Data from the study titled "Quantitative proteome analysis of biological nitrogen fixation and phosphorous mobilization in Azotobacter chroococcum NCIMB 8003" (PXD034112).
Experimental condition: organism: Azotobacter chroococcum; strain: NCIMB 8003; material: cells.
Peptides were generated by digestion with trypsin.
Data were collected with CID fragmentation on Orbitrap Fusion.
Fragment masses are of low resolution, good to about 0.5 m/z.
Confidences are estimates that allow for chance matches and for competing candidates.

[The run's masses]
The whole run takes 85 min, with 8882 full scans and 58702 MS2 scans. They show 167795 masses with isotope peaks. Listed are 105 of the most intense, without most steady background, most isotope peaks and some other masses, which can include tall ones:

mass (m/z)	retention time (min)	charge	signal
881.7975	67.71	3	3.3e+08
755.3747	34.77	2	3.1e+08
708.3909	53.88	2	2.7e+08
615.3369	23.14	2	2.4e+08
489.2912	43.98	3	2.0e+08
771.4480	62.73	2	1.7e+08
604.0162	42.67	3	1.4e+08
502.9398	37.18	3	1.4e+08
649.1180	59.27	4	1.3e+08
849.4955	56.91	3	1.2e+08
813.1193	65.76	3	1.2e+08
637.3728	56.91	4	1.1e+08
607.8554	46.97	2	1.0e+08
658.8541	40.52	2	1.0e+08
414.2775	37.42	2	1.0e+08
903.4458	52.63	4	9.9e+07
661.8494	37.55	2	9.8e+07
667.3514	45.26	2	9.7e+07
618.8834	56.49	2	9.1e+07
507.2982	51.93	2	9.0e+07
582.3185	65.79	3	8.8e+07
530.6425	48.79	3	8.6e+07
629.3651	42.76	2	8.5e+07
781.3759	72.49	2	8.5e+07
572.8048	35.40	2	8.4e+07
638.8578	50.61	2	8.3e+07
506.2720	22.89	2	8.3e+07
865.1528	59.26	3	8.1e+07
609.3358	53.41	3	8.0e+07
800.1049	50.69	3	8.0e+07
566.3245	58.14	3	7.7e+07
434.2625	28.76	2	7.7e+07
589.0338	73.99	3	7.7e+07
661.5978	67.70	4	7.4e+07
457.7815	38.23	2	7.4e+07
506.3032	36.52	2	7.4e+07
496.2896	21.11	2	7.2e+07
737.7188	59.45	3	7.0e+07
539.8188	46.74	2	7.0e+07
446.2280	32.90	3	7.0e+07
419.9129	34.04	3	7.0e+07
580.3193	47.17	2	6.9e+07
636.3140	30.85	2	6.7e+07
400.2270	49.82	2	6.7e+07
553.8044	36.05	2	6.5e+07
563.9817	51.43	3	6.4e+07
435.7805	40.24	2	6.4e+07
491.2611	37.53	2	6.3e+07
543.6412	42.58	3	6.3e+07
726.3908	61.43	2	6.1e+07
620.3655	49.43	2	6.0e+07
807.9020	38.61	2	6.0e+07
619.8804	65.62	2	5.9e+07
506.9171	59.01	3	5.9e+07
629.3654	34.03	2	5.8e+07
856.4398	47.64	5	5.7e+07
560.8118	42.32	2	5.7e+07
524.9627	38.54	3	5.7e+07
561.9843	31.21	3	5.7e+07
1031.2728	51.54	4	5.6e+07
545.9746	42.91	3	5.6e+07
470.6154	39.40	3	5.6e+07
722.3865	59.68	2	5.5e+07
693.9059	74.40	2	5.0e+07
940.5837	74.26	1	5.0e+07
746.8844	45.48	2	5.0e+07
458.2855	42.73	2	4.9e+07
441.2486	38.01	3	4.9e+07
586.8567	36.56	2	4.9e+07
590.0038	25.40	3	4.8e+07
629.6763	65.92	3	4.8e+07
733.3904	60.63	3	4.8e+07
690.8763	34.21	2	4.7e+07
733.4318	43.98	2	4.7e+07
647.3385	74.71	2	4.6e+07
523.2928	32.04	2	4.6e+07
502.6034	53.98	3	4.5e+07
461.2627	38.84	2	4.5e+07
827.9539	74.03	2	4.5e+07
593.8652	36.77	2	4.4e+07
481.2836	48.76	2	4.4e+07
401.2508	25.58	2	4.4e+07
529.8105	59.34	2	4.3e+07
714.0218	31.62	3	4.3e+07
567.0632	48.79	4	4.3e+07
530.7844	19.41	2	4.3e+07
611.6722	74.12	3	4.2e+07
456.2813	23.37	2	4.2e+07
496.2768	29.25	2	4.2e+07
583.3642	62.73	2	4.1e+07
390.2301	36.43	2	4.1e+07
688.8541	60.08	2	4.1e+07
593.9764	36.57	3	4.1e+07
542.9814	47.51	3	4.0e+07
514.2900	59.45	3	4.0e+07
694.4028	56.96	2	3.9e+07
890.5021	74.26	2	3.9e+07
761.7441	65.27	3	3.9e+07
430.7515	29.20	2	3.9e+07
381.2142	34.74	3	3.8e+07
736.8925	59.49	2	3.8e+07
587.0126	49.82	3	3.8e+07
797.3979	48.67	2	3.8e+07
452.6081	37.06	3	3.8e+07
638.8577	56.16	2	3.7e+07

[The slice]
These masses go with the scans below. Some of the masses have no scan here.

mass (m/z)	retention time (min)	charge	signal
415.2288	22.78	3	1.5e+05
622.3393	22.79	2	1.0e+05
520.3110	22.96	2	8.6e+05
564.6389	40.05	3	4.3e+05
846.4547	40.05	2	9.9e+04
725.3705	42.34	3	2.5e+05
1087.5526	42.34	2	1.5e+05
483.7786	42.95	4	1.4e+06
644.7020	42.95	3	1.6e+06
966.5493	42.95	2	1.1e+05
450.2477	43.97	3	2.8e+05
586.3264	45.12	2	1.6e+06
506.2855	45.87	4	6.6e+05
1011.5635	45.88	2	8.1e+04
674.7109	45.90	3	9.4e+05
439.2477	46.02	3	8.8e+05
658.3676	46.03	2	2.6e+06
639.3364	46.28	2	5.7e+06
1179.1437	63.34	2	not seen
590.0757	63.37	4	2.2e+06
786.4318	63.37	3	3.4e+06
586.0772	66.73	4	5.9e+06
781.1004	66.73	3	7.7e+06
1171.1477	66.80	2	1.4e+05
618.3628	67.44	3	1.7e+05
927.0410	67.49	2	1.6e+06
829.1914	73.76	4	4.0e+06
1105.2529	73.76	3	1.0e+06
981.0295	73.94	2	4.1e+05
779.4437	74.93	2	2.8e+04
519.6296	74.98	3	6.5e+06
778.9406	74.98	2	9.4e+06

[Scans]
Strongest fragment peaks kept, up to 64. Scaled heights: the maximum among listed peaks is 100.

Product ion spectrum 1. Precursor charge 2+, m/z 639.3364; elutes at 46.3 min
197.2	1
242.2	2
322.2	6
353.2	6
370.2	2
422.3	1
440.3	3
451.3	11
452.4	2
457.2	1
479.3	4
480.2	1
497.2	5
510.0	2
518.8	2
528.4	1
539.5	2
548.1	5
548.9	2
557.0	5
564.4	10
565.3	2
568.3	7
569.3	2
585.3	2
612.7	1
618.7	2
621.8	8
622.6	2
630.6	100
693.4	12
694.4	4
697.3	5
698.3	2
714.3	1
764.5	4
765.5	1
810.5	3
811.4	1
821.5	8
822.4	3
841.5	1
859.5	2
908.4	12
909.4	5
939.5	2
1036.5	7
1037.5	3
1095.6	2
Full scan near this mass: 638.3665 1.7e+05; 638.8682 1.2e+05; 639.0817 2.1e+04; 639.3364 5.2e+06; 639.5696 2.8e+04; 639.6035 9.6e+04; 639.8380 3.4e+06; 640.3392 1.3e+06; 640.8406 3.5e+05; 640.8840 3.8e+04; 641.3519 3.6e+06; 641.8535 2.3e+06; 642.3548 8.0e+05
Candidate: QLQSGAEIERF
Est. probability: 99%
Assignments: y2 at 322.2; y3 at 451.3; y4 at 564.4; y5 at 693.4; y6 at 764.5; y7 at 821.5; y8 at 908.4; y9 at 1036.5; y9++ at 518.8; b6 at 585.3; b10++ at 557.0; b3-NH3 at 353.2; b4-NH3 at 440.3; b5-NH3 at 497.2; b6-NH3 at 568.3; b7-NH3 at 697.3; b8-NH3 at 810.5; prec-H2O++ at 630.6; y3 iso1 at 452.4; y4 iso1 at 565.3; b6-NH3 iso1 at 569.3; y5 iso1 at 694.4; b7-NH3 iso1 at 698.3; y6 iso1 at 765.5; b8-NH3 iso1 at 811.4; y7 iso1 at 822.4; y8 iso1 at 909.4; y9 iso1 at 1037.5

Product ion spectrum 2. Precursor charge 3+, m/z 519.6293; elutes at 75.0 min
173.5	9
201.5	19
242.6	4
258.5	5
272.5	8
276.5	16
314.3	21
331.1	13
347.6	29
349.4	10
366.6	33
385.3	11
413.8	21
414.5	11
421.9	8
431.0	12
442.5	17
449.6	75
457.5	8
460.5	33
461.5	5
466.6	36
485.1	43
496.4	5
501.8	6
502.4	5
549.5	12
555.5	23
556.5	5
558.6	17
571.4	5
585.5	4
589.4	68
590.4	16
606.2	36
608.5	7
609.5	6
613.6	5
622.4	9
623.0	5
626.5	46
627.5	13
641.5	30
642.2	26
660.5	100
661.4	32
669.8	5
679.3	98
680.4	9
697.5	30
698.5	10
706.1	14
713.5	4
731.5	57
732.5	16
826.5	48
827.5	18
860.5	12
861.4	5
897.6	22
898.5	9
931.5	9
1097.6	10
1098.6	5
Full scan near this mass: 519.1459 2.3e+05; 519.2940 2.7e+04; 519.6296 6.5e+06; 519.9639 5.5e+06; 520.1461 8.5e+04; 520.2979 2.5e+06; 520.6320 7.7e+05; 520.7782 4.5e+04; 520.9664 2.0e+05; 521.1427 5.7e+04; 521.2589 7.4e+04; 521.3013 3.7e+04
Candidate: SLLQLAAEAAELAEK
Est. probability: 99%
Assignments: y4 at 460.5; y5 at 589.4; y6 at 660.5; y6++ at 331.1; y7 at 731.5; y7++ at 366.6; y8 at 860.5; y8++ at 431.0; y9 at 931.5; y9++ at 466.6; y10++ at 501.8; y11++ at 558.6; y12++ at 622.4; y13++ at 679.3; b3 at 314.3; b5 at 555.5; b6 at 626.5; b7 at 697.5; b7++ at 349.4; b8 at 826.5; b8++ at 413.8; b9 at 897.6; b9++ at 449.6; b10++ at 485.1; b11 at 1097.6; b12++ at 606.2; b13++ at 641.5; b14++ at 706.1; y5-H2O at 571.4; y7-H2O at 713.5; y8-H2O++ at 421.9; y9-H2O++ at 457.5; y12-H2O++ at 613.6; b6-H2O at 608.5; b11++ or y11-H2O++ at 549.5; y4 iso1 at 461.5; b5 iso1 at 556.5; y5 iso1 at 590.4; b6 iso1 at 627.5; y6 iso1 at 661.4; b7 iso1 at 698.5; y7 iso1 at 732.5; b8 iso1 at 827.5; y8 iso1 at 861.4; b9 iso1 at 898.5; b11 iso1 at 1098.6

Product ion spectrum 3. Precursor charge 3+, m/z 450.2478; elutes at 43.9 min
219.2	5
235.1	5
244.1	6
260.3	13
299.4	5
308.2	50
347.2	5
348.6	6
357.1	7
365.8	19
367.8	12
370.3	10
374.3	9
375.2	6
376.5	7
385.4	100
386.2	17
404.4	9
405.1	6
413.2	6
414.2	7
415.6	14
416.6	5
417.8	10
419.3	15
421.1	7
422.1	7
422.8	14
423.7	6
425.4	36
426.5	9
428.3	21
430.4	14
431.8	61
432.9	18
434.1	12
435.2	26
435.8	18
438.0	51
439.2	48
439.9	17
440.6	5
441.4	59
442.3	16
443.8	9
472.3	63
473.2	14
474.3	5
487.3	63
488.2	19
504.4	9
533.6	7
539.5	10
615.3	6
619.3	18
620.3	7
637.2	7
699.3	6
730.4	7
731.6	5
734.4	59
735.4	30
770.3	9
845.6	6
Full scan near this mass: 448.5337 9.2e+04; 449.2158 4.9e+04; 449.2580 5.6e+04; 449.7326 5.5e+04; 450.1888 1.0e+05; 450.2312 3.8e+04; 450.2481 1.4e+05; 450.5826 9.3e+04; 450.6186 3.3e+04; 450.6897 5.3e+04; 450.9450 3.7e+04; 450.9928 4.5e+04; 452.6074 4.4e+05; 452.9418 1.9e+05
Candidate: KTSGIQDFPDLK
Est. probability: 99%
Assignments: y2 at 260.3; y4 at 472.3; y5 at 619.3; y6 at 734.4; y6++ at 367.8; y7++ at 431.8; b4 at 374.3; b5 at 487.3; b6 at 615.3; b6++ at 308.2; b7 at 730.4; b7++ at 365.8; b8-H2O++ at 430.4; y4 iso1 at 473.2; b5 iso1 at 488.2; y5 iso1 at 620.3; y6 iso1 at 735.4

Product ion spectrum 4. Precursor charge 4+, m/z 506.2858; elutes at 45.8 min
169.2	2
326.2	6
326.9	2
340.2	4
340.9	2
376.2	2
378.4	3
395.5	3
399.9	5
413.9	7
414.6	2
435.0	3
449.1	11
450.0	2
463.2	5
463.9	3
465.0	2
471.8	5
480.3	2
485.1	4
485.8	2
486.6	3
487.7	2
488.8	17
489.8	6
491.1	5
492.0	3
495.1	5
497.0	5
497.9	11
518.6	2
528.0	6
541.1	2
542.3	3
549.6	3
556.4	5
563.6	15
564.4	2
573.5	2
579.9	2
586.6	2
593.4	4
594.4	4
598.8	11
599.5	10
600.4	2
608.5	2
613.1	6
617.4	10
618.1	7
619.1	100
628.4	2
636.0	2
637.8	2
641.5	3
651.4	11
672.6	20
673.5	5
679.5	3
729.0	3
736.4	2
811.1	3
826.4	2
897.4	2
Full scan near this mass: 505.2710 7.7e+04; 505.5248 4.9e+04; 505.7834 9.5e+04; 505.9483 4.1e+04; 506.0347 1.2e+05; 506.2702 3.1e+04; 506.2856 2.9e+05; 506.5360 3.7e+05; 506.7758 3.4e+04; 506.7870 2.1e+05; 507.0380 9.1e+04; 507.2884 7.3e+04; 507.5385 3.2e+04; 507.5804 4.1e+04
Candidate: APPHYIFAAEQRPLIGNK
Est. probability: 99%
Assignments: y6 at 641.5; y9++ at 528.0; y10++ at 563.6; y11++ at 598.8; y12++ at 672.6; y13++ at 729.0; y16+++ at 619.1; b6 at 679.5; b7 at 826.4; y17+++ or a6 at 651.4

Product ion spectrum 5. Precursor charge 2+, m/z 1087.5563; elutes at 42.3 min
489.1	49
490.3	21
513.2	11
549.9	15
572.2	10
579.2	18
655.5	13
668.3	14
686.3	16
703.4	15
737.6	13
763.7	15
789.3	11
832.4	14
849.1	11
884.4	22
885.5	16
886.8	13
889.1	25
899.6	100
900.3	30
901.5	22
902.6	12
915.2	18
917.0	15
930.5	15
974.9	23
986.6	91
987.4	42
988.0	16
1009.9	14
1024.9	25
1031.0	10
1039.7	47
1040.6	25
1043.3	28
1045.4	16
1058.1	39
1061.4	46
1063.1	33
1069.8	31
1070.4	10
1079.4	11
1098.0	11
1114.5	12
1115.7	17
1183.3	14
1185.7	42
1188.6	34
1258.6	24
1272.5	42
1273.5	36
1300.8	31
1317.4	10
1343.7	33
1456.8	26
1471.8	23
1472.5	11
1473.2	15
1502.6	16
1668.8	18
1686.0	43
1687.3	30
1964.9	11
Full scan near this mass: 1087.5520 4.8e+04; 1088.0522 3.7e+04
Candidate: QTLSTTAQASAQSPEAIGEQR
Est. probability: 90%
Assignments: y4 at 489.1; y8 at 899.6; y9 at 986.6; y10 at 1114.5; y11 at 1185.7; y12 at 1272.5; y13 at 1343.7; y14 at 1471.8; b7 at 703.4; b12 at 1188.6; b17 at 1686.0; y6-H2O at 655.5; b5-H2O at 513.2; b7-NH3 at 686.3; b9-H2O at 884.4; b13-NH3 at 1258.6; b17-NH3 at 1668.8; prec-NH3++ at 1079.4; y4 iso1 at 490.3; y12 iso1 at 1273.5

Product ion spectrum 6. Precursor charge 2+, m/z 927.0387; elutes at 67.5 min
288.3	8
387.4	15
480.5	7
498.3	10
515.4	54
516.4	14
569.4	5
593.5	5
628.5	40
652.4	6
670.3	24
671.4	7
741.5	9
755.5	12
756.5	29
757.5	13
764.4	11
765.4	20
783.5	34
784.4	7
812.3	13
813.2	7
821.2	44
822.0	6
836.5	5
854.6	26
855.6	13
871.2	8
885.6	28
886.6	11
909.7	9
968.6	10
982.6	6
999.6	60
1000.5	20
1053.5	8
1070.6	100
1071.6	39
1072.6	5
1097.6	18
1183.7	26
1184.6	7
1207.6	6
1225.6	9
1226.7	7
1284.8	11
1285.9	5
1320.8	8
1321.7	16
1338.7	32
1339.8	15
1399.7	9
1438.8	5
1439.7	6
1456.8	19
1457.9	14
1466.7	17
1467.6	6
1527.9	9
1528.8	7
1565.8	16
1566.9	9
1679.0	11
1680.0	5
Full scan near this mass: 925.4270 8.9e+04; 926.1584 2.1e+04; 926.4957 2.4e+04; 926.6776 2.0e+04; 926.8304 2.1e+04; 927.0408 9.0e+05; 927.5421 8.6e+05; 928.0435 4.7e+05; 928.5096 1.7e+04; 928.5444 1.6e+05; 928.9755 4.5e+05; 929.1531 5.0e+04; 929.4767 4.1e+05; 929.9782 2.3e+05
Candidate: IVIAGDTLANEQIQVLR
Est. probability: 99%
Assignments: y2 at 288.3; y3 at 387.4; y4 at 515.4; y5 at 628.5; y6 at 756.5; y7 at 885.6; y8 at 999.6; y9 at 1070.6; y10 at 1183.7; y11 at 1284.8; y12 at 1399.7; y13 at 1456.8; y14 at 1527.9; y14++ at 764.4; y15++ at 821.2; b6 at 569.4; b7 at 670.3; b8 at 783.5; b9 at 854.6; b10 at 968.6; b11 at 1097.6; b12 at 1225.6; b13 at 1338.7; b14 at 1466.7; b15 at 1565.8; b16 at 1679.0; y4-NH3 at 498.3; y8-NH3 at 982.6; y9-NH3 at 1053.5; y13-NH3 at 1439.7; b7-H2O at 652.4; b8-H2O at 765.4; b9-H2O at 836.5; b12-H2O at 1207.6; b13-H2O at 1320.8; b13-NH3 at 1321.7; a8 or y14-H2O++ at 755.5; y4 iso1 at 516.4; b7 iso1 at 671.4; y6 iso1 at 757.5; b8 iso1 at 784.4; b9 iso1 at 855.6; y7 iso1 at 886.6; y8 iso1 at 1000.5; y9 iso1 at 1071.6; y10 iso1 at 1184.6; b12 iso1 at 1226.7; y11 iso1 at 1285.9; b13 iso1 at 1339.8; y13 iso1 at 1457.9; b14 iso1 at 1467.6; y14 iso1 at 1528.8; b15 iso1 at 1566.9; b16 iso1 at 1680.0

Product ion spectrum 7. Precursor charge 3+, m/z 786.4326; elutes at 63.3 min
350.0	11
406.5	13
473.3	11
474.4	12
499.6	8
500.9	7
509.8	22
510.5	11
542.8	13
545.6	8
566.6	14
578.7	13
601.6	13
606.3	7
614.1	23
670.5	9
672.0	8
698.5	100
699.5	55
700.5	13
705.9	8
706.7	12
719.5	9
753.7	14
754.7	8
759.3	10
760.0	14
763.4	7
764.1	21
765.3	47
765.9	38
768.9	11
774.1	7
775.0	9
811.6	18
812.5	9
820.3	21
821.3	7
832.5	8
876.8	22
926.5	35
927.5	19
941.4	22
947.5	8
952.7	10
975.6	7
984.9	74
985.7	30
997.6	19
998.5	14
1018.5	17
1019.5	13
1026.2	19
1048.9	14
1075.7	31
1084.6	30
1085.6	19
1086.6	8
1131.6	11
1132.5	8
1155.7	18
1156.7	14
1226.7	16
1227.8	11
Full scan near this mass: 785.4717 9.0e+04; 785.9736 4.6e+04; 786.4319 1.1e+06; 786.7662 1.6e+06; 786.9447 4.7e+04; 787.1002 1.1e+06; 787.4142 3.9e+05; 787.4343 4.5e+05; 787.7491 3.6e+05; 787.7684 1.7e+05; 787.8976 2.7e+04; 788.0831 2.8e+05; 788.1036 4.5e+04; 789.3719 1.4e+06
Candidate: M(+15.99)NKSELIDAIAASADIPKAVAGR
Est. probability: 99%
Assignments: y5 at 473.3; y7 at 698.5; y7++ at 350.0; y8 at 811.6; y8++ at 406.5; y9 at 926.5; y10 at 997.6; y10++ at 499.6; y11 at 1084.6; y11++ at 542.8; y12 at 1155.7; y13 at 1226.7; y13++ at 614.1; y14++ at 670.5; y15++ at 705.9; y16++ at 763.4; y17++ at 820.3; y18++ at 876.8; y20++ at 984.9; y21++ at 1048.9; b5 at 606.3; b6 at 719.5; b7 at 832.5; b8 at 947.5; b8++ at 474.4; b9 at 1018.5; b9++ at 509.8; b10 at 1131.6; b15++ at 774.1; y20-H2O++ at 975.6; b13-H2O++ at 672.0; y7 iso1 at 699.5; y8 iso1 at 812.5; y9 iso1 at 927.5; y10 iso1 at 998.5; b9 iso1 at 1019.5; y11 iso1 at 1085.6; b10 iso1 at 1132.5; y12 iso1 at 1156.7; y13 iso1 at 1227.8

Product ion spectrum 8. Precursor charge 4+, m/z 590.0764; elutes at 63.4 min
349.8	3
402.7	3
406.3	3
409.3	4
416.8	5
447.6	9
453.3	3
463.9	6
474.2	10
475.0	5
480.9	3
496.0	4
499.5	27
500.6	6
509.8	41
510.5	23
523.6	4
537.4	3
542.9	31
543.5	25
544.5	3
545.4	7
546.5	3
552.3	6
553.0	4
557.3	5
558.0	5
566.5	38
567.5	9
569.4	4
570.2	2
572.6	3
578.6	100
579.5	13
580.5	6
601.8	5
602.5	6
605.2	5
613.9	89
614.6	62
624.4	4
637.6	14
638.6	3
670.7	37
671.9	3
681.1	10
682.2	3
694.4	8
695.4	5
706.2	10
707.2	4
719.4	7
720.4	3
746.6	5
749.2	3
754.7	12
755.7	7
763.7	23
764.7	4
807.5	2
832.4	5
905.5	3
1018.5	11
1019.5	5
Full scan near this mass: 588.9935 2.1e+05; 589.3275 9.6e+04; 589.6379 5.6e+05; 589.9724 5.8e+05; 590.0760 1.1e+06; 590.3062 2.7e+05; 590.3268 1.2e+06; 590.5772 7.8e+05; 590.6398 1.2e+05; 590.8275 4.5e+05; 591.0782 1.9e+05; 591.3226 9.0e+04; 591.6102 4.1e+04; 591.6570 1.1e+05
Same neutral mass as scan 7, in a different charge state and at about the same time. The peaks in common include scan 7's b9, b9++, y10++, y11++, y13++, y14++, y15++ and y16++.
Candidate: M(+15.99)NKSELIDAIAASADIPKAVAGR
Est. probability: 98%
Assignments: y10++ at 499.5; y11++ at 542.9; y12++ at 578.6; y13++ at 613.9; y14++ at 670.7; y14+++ at 447.6; y15++ at 706.2; y16++ at 763.7; b6 at 719.4; b7 at 832.4; b8++ at 474.2; b9 at 1018.5; b9++ at 509.8; b10++ at 566.5; b12++ at 637.6; b13++ at 681.1; b6 iso1 at 720.4; b9 iso1 at 1019.5

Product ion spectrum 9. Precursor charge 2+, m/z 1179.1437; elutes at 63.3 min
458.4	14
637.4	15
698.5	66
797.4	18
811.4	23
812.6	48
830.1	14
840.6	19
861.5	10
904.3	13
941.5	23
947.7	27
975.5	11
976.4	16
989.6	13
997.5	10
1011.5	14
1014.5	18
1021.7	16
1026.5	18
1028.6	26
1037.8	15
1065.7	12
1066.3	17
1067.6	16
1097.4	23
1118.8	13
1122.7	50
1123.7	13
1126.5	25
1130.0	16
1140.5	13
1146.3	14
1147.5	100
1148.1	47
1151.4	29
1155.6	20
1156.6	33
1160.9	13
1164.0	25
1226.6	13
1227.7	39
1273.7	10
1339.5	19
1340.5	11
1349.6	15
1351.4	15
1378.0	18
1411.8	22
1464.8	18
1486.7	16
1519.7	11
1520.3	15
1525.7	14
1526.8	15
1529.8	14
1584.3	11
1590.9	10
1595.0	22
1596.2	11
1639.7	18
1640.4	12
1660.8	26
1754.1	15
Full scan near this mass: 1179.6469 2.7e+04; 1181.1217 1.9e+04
Same neutral mass as scan 7, at another charge and at about the same time. Shared peaks include scan 7's y7, y8, y10, y12 and y13.
Candidate: M(+15.99)NKSELIDAIAASADIPKAVAGR
Est. probability: 90%
Assignments: y7 at 698.5; y8 at 811.4; y10 at 997.5; y12 at 1155.6; y13 at 1226.6; y16 at 1525.7; b12 at 1273.7; b15-NH3 at 1529.8; y16 iso1 at 1526.8

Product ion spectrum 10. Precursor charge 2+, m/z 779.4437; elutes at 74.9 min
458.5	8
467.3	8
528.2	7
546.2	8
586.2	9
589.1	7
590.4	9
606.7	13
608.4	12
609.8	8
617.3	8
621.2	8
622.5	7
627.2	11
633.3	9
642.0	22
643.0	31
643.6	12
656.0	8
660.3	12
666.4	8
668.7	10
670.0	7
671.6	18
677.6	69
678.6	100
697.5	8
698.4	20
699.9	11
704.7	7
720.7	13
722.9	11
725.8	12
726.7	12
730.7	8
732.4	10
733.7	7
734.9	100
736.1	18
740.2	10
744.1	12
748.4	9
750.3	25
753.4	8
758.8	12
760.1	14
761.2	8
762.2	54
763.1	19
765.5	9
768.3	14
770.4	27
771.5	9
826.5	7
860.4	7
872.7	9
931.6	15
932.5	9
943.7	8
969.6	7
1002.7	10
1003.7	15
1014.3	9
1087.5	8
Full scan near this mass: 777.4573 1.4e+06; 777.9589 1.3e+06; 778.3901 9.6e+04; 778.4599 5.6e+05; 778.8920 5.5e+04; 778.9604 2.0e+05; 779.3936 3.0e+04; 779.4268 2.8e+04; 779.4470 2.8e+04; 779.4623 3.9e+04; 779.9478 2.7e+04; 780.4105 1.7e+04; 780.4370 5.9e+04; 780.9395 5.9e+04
Candidate: SLLQLAAEAAELAEK as its M+1 isotope
Est. probability: 98%
Assignments: y5 at 589.1; y6 at 660.3; y8 at 860.4; y9 at 931.6; y10 at 1002.7; y12++ at 622.5; b7 at 697.5; b8 at 826.5; b6-H2O at 608.4; y9 iso1 at 932.5

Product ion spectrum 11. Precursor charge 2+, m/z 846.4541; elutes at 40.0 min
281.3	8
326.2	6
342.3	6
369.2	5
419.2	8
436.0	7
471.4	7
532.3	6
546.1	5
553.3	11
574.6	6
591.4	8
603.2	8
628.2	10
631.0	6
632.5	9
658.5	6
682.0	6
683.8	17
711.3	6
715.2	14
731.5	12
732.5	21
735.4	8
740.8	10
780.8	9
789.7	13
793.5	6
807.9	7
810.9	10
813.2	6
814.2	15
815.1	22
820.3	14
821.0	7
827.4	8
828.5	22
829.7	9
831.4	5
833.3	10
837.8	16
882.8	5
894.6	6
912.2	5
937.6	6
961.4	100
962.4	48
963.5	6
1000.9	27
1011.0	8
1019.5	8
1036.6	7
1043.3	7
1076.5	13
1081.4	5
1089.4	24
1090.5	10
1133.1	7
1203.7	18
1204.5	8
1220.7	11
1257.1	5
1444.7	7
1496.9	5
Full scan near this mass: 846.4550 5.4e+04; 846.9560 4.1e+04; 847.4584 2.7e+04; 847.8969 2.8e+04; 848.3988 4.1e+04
Candidate: VLIYNKPEGEIC(+57.02)TR
Est. probability: 98%
Assignments: y6 at 735.4; y8 at 961.4; y9 at 1089.4; y10 at 1203.7; y11++ at 683.8; y12++ at 740.8; b3 at 326.2; b5 at 603.2; b6 at 731.5; b7 at 828.5; y3-NH3 at 419.2; y4-NH3 at 532.3; b4-H2O at 471.4; prec-H2O++ at 837.8; y8 iso1 at 962.4; y9 iso1 at 1090.5

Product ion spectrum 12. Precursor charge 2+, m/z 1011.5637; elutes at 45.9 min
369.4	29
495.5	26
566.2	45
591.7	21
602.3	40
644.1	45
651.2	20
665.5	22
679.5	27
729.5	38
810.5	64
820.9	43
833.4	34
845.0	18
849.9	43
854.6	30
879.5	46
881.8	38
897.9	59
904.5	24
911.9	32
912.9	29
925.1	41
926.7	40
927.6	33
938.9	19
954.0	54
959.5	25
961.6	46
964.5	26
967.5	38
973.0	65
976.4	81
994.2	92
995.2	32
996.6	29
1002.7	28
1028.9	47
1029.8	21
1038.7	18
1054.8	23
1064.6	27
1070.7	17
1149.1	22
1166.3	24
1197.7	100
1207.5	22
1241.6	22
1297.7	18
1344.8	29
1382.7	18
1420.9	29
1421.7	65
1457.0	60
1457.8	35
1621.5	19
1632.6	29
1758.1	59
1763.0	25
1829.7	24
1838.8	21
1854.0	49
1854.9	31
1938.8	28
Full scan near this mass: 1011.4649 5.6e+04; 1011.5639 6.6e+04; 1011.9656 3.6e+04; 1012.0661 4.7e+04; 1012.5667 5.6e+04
Candidate: APPHYIFAAEQRPLIGNK
Est. probability: 99%
Assignments: y9 at 1054.8; y13 at 1457.0; y14++ at 810.5; y16 at 1854.0; y17++ at 976.4; b5 at 566.2; b6 at 679.5; b16++ at 881.8; b11-H2O at 1207.5; prec-H2O++ at 1002.7; y16 iso1 at 1854.9

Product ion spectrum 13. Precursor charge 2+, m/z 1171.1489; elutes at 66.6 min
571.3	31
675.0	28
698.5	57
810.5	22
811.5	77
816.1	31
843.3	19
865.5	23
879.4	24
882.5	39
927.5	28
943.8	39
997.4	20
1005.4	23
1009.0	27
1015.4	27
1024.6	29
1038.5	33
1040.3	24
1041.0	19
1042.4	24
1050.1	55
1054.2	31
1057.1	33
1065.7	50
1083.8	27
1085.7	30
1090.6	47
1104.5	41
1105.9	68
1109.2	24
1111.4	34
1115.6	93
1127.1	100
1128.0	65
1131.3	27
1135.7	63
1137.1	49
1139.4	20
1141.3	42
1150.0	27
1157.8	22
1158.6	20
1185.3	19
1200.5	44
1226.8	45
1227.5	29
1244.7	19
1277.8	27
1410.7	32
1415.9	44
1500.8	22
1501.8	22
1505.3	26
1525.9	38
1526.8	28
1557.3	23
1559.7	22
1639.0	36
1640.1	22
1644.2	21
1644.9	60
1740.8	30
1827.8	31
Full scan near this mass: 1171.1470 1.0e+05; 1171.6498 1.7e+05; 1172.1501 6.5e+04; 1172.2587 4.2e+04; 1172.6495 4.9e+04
Relative to scan 9, the neutral mass is about 15.99 Da lighter. Shared peaks include that scan's y7, y8, y13 and y16.
Candidate: MNKSELIDAIAASADIPKAVAGR
Est. probability: 99%
Assignments: y7 at 698.5; y8 at 811.5; y13 at 1226.8; y15 at 1410.7; y16 at 1525.9; y17 at 1639.0; y22++ at 1105.9; b10 at 1115.6; b14 at 1415.9; y16 iso1 at 1526.8; y17 iso1 at 1640.1

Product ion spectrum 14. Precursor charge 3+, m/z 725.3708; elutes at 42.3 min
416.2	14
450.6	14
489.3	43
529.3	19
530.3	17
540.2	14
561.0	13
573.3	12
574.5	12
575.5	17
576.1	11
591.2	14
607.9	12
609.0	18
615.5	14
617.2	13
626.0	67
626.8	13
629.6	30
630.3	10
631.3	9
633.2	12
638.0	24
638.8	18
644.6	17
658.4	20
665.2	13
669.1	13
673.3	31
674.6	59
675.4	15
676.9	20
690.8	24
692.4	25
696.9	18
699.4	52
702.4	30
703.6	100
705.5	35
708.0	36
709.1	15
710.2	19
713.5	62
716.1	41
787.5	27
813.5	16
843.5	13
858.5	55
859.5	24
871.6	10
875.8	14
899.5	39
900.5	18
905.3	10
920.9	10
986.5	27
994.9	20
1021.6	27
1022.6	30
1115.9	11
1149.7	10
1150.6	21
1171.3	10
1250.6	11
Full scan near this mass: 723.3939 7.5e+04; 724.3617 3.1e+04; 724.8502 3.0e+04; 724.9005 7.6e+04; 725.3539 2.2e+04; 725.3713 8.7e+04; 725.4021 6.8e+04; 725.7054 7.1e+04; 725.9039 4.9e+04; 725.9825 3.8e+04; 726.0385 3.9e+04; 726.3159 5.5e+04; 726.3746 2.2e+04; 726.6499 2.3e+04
The same neutral mass as scan 5, at another charge and at about the same time. Recurring here: scan 5's b7, y4, y8 and y9.
Candidate: QTLSTTAQASAQSPEAIGEQR
Est. probability: 90%
Assignments: y4 at 489.3; y6 at 673.3; y8 at 899.5; y9 at 986.5; b7 at 703.6; b17++ at 843.5; b8-H2O or y16-H2O++ at 813.5; y8 iso1 at 900.5

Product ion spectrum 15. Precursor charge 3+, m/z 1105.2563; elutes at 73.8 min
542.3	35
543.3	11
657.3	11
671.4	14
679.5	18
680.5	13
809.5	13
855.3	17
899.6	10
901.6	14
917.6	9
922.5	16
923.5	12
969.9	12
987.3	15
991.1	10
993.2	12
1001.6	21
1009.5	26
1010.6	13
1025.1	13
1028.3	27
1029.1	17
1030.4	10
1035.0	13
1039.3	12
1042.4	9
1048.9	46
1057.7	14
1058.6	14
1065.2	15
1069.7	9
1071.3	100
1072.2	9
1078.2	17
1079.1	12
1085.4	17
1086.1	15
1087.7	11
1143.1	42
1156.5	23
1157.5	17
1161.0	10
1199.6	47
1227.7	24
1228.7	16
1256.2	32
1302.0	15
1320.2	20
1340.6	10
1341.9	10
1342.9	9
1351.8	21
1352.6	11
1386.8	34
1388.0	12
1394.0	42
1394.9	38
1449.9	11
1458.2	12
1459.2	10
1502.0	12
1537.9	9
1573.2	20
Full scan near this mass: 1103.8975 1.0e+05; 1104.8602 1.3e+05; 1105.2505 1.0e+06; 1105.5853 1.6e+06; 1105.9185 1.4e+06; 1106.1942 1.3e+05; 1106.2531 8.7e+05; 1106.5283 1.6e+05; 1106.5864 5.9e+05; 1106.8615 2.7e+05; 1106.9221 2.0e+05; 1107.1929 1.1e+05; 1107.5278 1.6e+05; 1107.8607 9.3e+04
Candidate: AVAGTQFEILNDAFKGPTLIAFSNEHPGAAAR
Est. probability: 90%
Assignments: y6 at 542.3; y7 at 679.5; y9 at 922.5; y10 at 1009.5; y11 at 1156.5; y12 at 1227.7; y13 at 1340.6; y17++ at 855.3; y20++ at 1028.3; y22++ at 1143.1; y23++ at 1199.6; y25++ at 1320.2; y26++ at 1394.0; y30+++ at 1048.9; b9 at 917.6; b26++ at 1386.8; y6 iso1 at 543.3; y9 iso1 at 923.5; y10 iso1 at 1010.6; y11 iso1 at 1157.5; y12 iso1 at 1228.7

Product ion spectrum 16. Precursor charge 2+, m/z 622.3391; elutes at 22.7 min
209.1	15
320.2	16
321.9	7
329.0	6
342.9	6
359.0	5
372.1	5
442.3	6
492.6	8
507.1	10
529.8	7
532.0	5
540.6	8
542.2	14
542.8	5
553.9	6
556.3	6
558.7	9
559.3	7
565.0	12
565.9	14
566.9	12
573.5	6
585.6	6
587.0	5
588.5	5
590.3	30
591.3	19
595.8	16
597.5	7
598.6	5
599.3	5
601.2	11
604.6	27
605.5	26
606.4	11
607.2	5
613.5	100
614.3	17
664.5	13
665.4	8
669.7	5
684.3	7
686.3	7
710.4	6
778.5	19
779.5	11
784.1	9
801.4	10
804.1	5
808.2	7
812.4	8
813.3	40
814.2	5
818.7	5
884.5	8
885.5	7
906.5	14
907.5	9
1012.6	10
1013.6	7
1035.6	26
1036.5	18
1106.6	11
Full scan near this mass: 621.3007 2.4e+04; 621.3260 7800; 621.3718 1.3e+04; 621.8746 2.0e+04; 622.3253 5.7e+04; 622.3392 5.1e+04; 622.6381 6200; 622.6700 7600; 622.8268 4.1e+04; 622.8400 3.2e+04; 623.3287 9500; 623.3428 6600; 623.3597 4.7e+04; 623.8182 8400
Candidate: HAEKNGFSVVR
Est. probability: 99%
Assignments: y6 at 664.5; y7 at 778.5; y8 at 906.5; y9 at 1035.6; y10 at 1106.6; y10++ at 553.9; b2 at 209.1; y4-H2O at 442.3; y5-NH3 at 590.3; b3-H2O at 320.2; prec-H2O++ at 613.5; y7 iso1 at 779.5; y8 iso1 at 907.5; y9 iso1 at 1036.5

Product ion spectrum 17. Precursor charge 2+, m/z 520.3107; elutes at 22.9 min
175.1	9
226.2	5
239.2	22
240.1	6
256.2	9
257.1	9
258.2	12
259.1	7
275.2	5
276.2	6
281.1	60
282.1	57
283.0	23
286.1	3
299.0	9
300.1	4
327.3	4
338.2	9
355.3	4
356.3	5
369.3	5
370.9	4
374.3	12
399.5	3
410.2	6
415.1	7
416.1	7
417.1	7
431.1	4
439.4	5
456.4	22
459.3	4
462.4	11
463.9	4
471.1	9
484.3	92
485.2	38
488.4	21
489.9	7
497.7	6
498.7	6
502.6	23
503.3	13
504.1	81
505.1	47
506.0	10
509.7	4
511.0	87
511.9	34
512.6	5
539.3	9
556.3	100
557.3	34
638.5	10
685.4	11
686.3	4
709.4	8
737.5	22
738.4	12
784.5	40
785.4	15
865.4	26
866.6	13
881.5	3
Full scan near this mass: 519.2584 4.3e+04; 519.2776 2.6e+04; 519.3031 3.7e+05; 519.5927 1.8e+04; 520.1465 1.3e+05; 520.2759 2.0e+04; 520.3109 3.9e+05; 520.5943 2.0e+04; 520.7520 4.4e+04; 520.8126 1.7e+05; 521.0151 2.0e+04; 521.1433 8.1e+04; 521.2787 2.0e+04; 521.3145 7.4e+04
Candidate: VRVEPGVQR
Est. probability: 99%
Assignments: y1 at 175.1; y4 at 459.3; y5 at 556.3; y6 at 685.4; y7 at 784.5; y8++ at 471.1; b2 at 256.2; b3 at 355.3; b4 at 484.3; b6 at 638.5; b7 at 737.5; b8 at 865.4; y2-NH3 at 286.1; y5-NH3 at 539.3; b2-NH3 at 239.2; b3-NH3 at 338.2; a3 at 327.3; a7 at 709.4; prec-H2O++ at 511.0; b4 iso1 at 485.2; y5 iso1 at 557.3; y6 iso1 at 686.3; b7 iso1 at 738.4; y7 iso1 at 785.4; b8 iso1 at 866.6

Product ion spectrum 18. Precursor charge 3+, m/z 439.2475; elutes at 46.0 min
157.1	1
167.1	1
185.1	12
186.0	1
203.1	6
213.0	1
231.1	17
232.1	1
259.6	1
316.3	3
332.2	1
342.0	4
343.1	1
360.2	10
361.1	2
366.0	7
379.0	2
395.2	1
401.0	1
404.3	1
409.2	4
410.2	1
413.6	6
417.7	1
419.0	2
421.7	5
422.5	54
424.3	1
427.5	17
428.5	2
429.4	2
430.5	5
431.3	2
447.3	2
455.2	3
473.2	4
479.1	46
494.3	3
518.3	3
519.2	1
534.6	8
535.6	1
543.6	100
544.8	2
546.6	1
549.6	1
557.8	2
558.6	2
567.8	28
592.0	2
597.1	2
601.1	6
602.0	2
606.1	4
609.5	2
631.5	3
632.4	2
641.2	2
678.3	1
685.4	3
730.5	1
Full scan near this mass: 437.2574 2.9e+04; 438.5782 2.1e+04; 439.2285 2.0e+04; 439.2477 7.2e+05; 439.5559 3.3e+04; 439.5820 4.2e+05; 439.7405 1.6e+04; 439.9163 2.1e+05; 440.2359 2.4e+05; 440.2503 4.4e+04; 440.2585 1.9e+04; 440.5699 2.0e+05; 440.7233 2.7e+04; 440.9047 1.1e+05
Candidate: DDEIIVIAGKDK
Est. probability: 99%
Assignments: y4 at 447.3; y5 at 518.3; y6 at 631.5; y6++ at 316.3; y7++ at 366.0; y8++ at 422.5; y9++ at 479.1; y10++ at 543.6; y11++ at 601.1; b2 at 231.1; b3 at 360.2; b4 at 473.2; b6 at 685.4; b3-H2O at 342.0; a2 at 203.1; b3 iso1 at 361.1; y5 iso1 at 519.2

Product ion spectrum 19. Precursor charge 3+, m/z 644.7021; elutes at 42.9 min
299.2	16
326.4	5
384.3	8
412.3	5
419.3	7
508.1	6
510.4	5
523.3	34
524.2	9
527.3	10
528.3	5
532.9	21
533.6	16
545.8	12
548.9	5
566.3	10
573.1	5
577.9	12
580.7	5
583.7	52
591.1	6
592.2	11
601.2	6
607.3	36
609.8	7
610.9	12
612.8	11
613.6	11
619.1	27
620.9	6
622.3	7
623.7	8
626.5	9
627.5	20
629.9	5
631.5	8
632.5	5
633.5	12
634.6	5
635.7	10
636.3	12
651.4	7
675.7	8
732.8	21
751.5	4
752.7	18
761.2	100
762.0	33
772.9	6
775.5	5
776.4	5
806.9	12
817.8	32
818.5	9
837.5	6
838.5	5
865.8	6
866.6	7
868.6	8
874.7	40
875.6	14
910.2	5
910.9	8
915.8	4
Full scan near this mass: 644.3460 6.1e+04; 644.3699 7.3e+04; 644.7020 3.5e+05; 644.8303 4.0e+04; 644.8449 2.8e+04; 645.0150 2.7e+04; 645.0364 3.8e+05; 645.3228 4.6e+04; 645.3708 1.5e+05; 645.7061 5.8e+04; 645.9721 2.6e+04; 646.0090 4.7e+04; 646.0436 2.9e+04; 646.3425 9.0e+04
Candidate: IANLGNLGDKVSVKGGYAR
Est. probability: 99%
Assignments: y5 at 523.3; y6 at 651.4; y8 at 837.5; y10++ at 532.9; y12++ at 619.1; y13++ at 675.7; y14++ at 732.8; y15++ at 761.2; y16++ at 817.8; y17++ at 874.7; y17+++ at 583.7; y18++ at 910.2; y18+++ at 607.3; b3 at 299.2; b4 at 412.3; b9 at 868.6; b12++ at 592.2; b6-NH3 at 566.3; y5 iso1 at 524.2

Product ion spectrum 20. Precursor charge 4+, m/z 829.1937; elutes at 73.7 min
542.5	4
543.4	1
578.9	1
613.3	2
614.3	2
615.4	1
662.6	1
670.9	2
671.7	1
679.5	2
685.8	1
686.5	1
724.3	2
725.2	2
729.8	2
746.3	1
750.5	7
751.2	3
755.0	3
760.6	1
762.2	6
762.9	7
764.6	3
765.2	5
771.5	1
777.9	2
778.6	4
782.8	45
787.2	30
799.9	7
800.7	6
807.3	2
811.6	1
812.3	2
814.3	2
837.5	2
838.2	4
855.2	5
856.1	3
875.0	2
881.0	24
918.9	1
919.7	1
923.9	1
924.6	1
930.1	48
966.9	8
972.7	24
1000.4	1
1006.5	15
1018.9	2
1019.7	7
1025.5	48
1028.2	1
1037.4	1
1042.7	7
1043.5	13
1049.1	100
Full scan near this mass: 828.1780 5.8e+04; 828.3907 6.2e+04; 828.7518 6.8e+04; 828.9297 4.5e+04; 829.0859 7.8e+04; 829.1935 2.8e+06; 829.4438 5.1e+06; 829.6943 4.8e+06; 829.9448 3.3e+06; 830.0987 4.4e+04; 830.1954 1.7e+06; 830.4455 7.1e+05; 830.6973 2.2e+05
Candidate: AVAGTQFEILNDAFKGPTLIAFSNEHPGAAAR
Est. probability: 90%
Assignments: y6 at 542.5; y17++ at 855.2; y6 iso1 at 543.4

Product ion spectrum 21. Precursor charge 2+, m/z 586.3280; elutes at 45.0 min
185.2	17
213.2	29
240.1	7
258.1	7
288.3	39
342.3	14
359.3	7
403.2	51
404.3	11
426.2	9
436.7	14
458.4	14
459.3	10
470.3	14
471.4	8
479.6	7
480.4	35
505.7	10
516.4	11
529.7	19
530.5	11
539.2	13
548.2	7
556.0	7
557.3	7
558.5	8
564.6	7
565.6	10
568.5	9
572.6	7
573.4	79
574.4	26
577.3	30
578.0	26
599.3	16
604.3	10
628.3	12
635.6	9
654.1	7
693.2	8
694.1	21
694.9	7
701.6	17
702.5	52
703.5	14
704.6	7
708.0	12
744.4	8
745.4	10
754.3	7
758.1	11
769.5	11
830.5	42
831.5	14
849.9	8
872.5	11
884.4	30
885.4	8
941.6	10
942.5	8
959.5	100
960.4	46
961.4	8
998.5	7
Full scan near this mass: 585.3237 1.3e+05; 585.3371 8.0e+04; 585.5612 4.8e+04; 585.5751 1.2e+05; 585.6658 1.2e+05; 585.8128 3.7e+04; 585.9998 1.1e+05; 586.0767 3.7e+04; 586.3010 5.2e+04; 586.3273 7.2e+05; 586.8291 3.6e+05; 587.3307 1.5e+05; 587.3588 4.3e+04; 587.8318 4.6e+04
Candidate: IVEQEGLDLR
Est. probability: 99%
Assignments: y2 at 288.3; y3 at 403.2; y4 at 516.4; y5 at 573.4; y6 at 702.5; y7 at 830.5; y8 at 959.5; y8++ at 480.4; b2 at 213.2; b3 at 342.3; b4 at 470.3; b5 at 599.3; b7 at 769.5; b8 at 884.4; y8-H2O at 941.6; a2 at 185.2; prec-H2O++ at 577.3; y3 iso1 at 404.3; y5 iso1 at 574.4; y6 iso1 at 703.5; y7 iso1 at 831.5; b8 iso1 at 885.4; y8 iso1 at 960.4

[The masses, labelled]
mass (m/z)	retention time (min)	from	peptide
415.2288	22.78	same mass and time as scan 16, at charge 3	HAEKNGFSVVR
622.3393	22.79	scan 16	HAEKNGFSVVR
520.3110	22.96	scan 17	VRVEPGVQR
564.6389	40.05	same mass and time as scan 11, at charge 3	VLIYNKPEGEIC(+57.02)TR
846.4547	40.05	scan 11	VLIYNKPEGEIC(+57.02)TR
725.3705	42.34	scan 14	QTLSTTAQASAQSPEAIGEQR
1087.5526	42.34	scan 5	QTLSTTAQASAQSPEAIGEQR
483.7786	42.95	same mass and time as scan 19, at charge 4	IANLGNLGDKVSVKGGYAR
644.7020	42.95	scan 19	IANLGNLGDKVSVKGGYAR
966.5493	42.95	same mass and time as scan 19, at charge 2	IANLGNLGDKVSVKGGYAR
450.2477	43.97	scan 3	KTSGIQDFPDLK
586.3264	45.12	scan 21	IVEQEGLDLR
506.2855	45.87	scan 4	APPHYIFAAEQRPLIGNK
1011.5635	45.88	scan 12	APPHYIFAAEQRPLIGNK
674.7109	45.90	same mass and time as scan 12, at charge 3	APPHYIFAAEQRPLIGNK
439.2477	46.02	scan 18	DDEIIVIAGKDK
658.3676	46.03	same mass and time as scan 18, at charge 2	DDEIIVIAGKDK
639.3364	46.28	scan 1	QLQSGAEIERF
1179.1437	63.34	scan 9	M(+15.99)NKSELIDAIAASADIPKAVAGR
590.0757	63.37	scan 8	M(+15.99)NKSELIDAIAASADIPKAVAGR
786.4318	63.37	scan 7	M(+15.99)NKSELIDAIAASADIPKAVAGR
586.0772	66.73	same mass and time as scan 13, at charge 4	MNKSELIDAIAASADIPKAVAGR
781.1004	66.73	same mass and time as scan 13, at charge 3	MNKSELIDAIAASADIPKAVAGR
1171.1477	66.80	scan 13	MNKSELIDAIAASADIPKAVAGR
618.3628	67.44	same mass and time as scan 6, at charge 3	IVIAGDTLANEQIQVLR
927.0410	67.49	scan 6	IVIAGDTLANEQIQVLR
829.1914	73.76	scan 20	AVAGTQFEILNDAFKGPTLIAFSNEHPGAAAR
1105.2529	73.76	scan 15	AVAGTQFEILNDAFKGPTLIAFSNEHPGAAAR
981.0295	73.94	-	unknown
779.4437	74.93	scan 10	SLLQLAAEAAELAEK as its M+1 isotope
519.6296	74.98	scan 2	SLLQLAAEAAELAEK
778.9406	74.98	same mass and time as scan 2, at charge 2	SLLQLAAEAAELAEK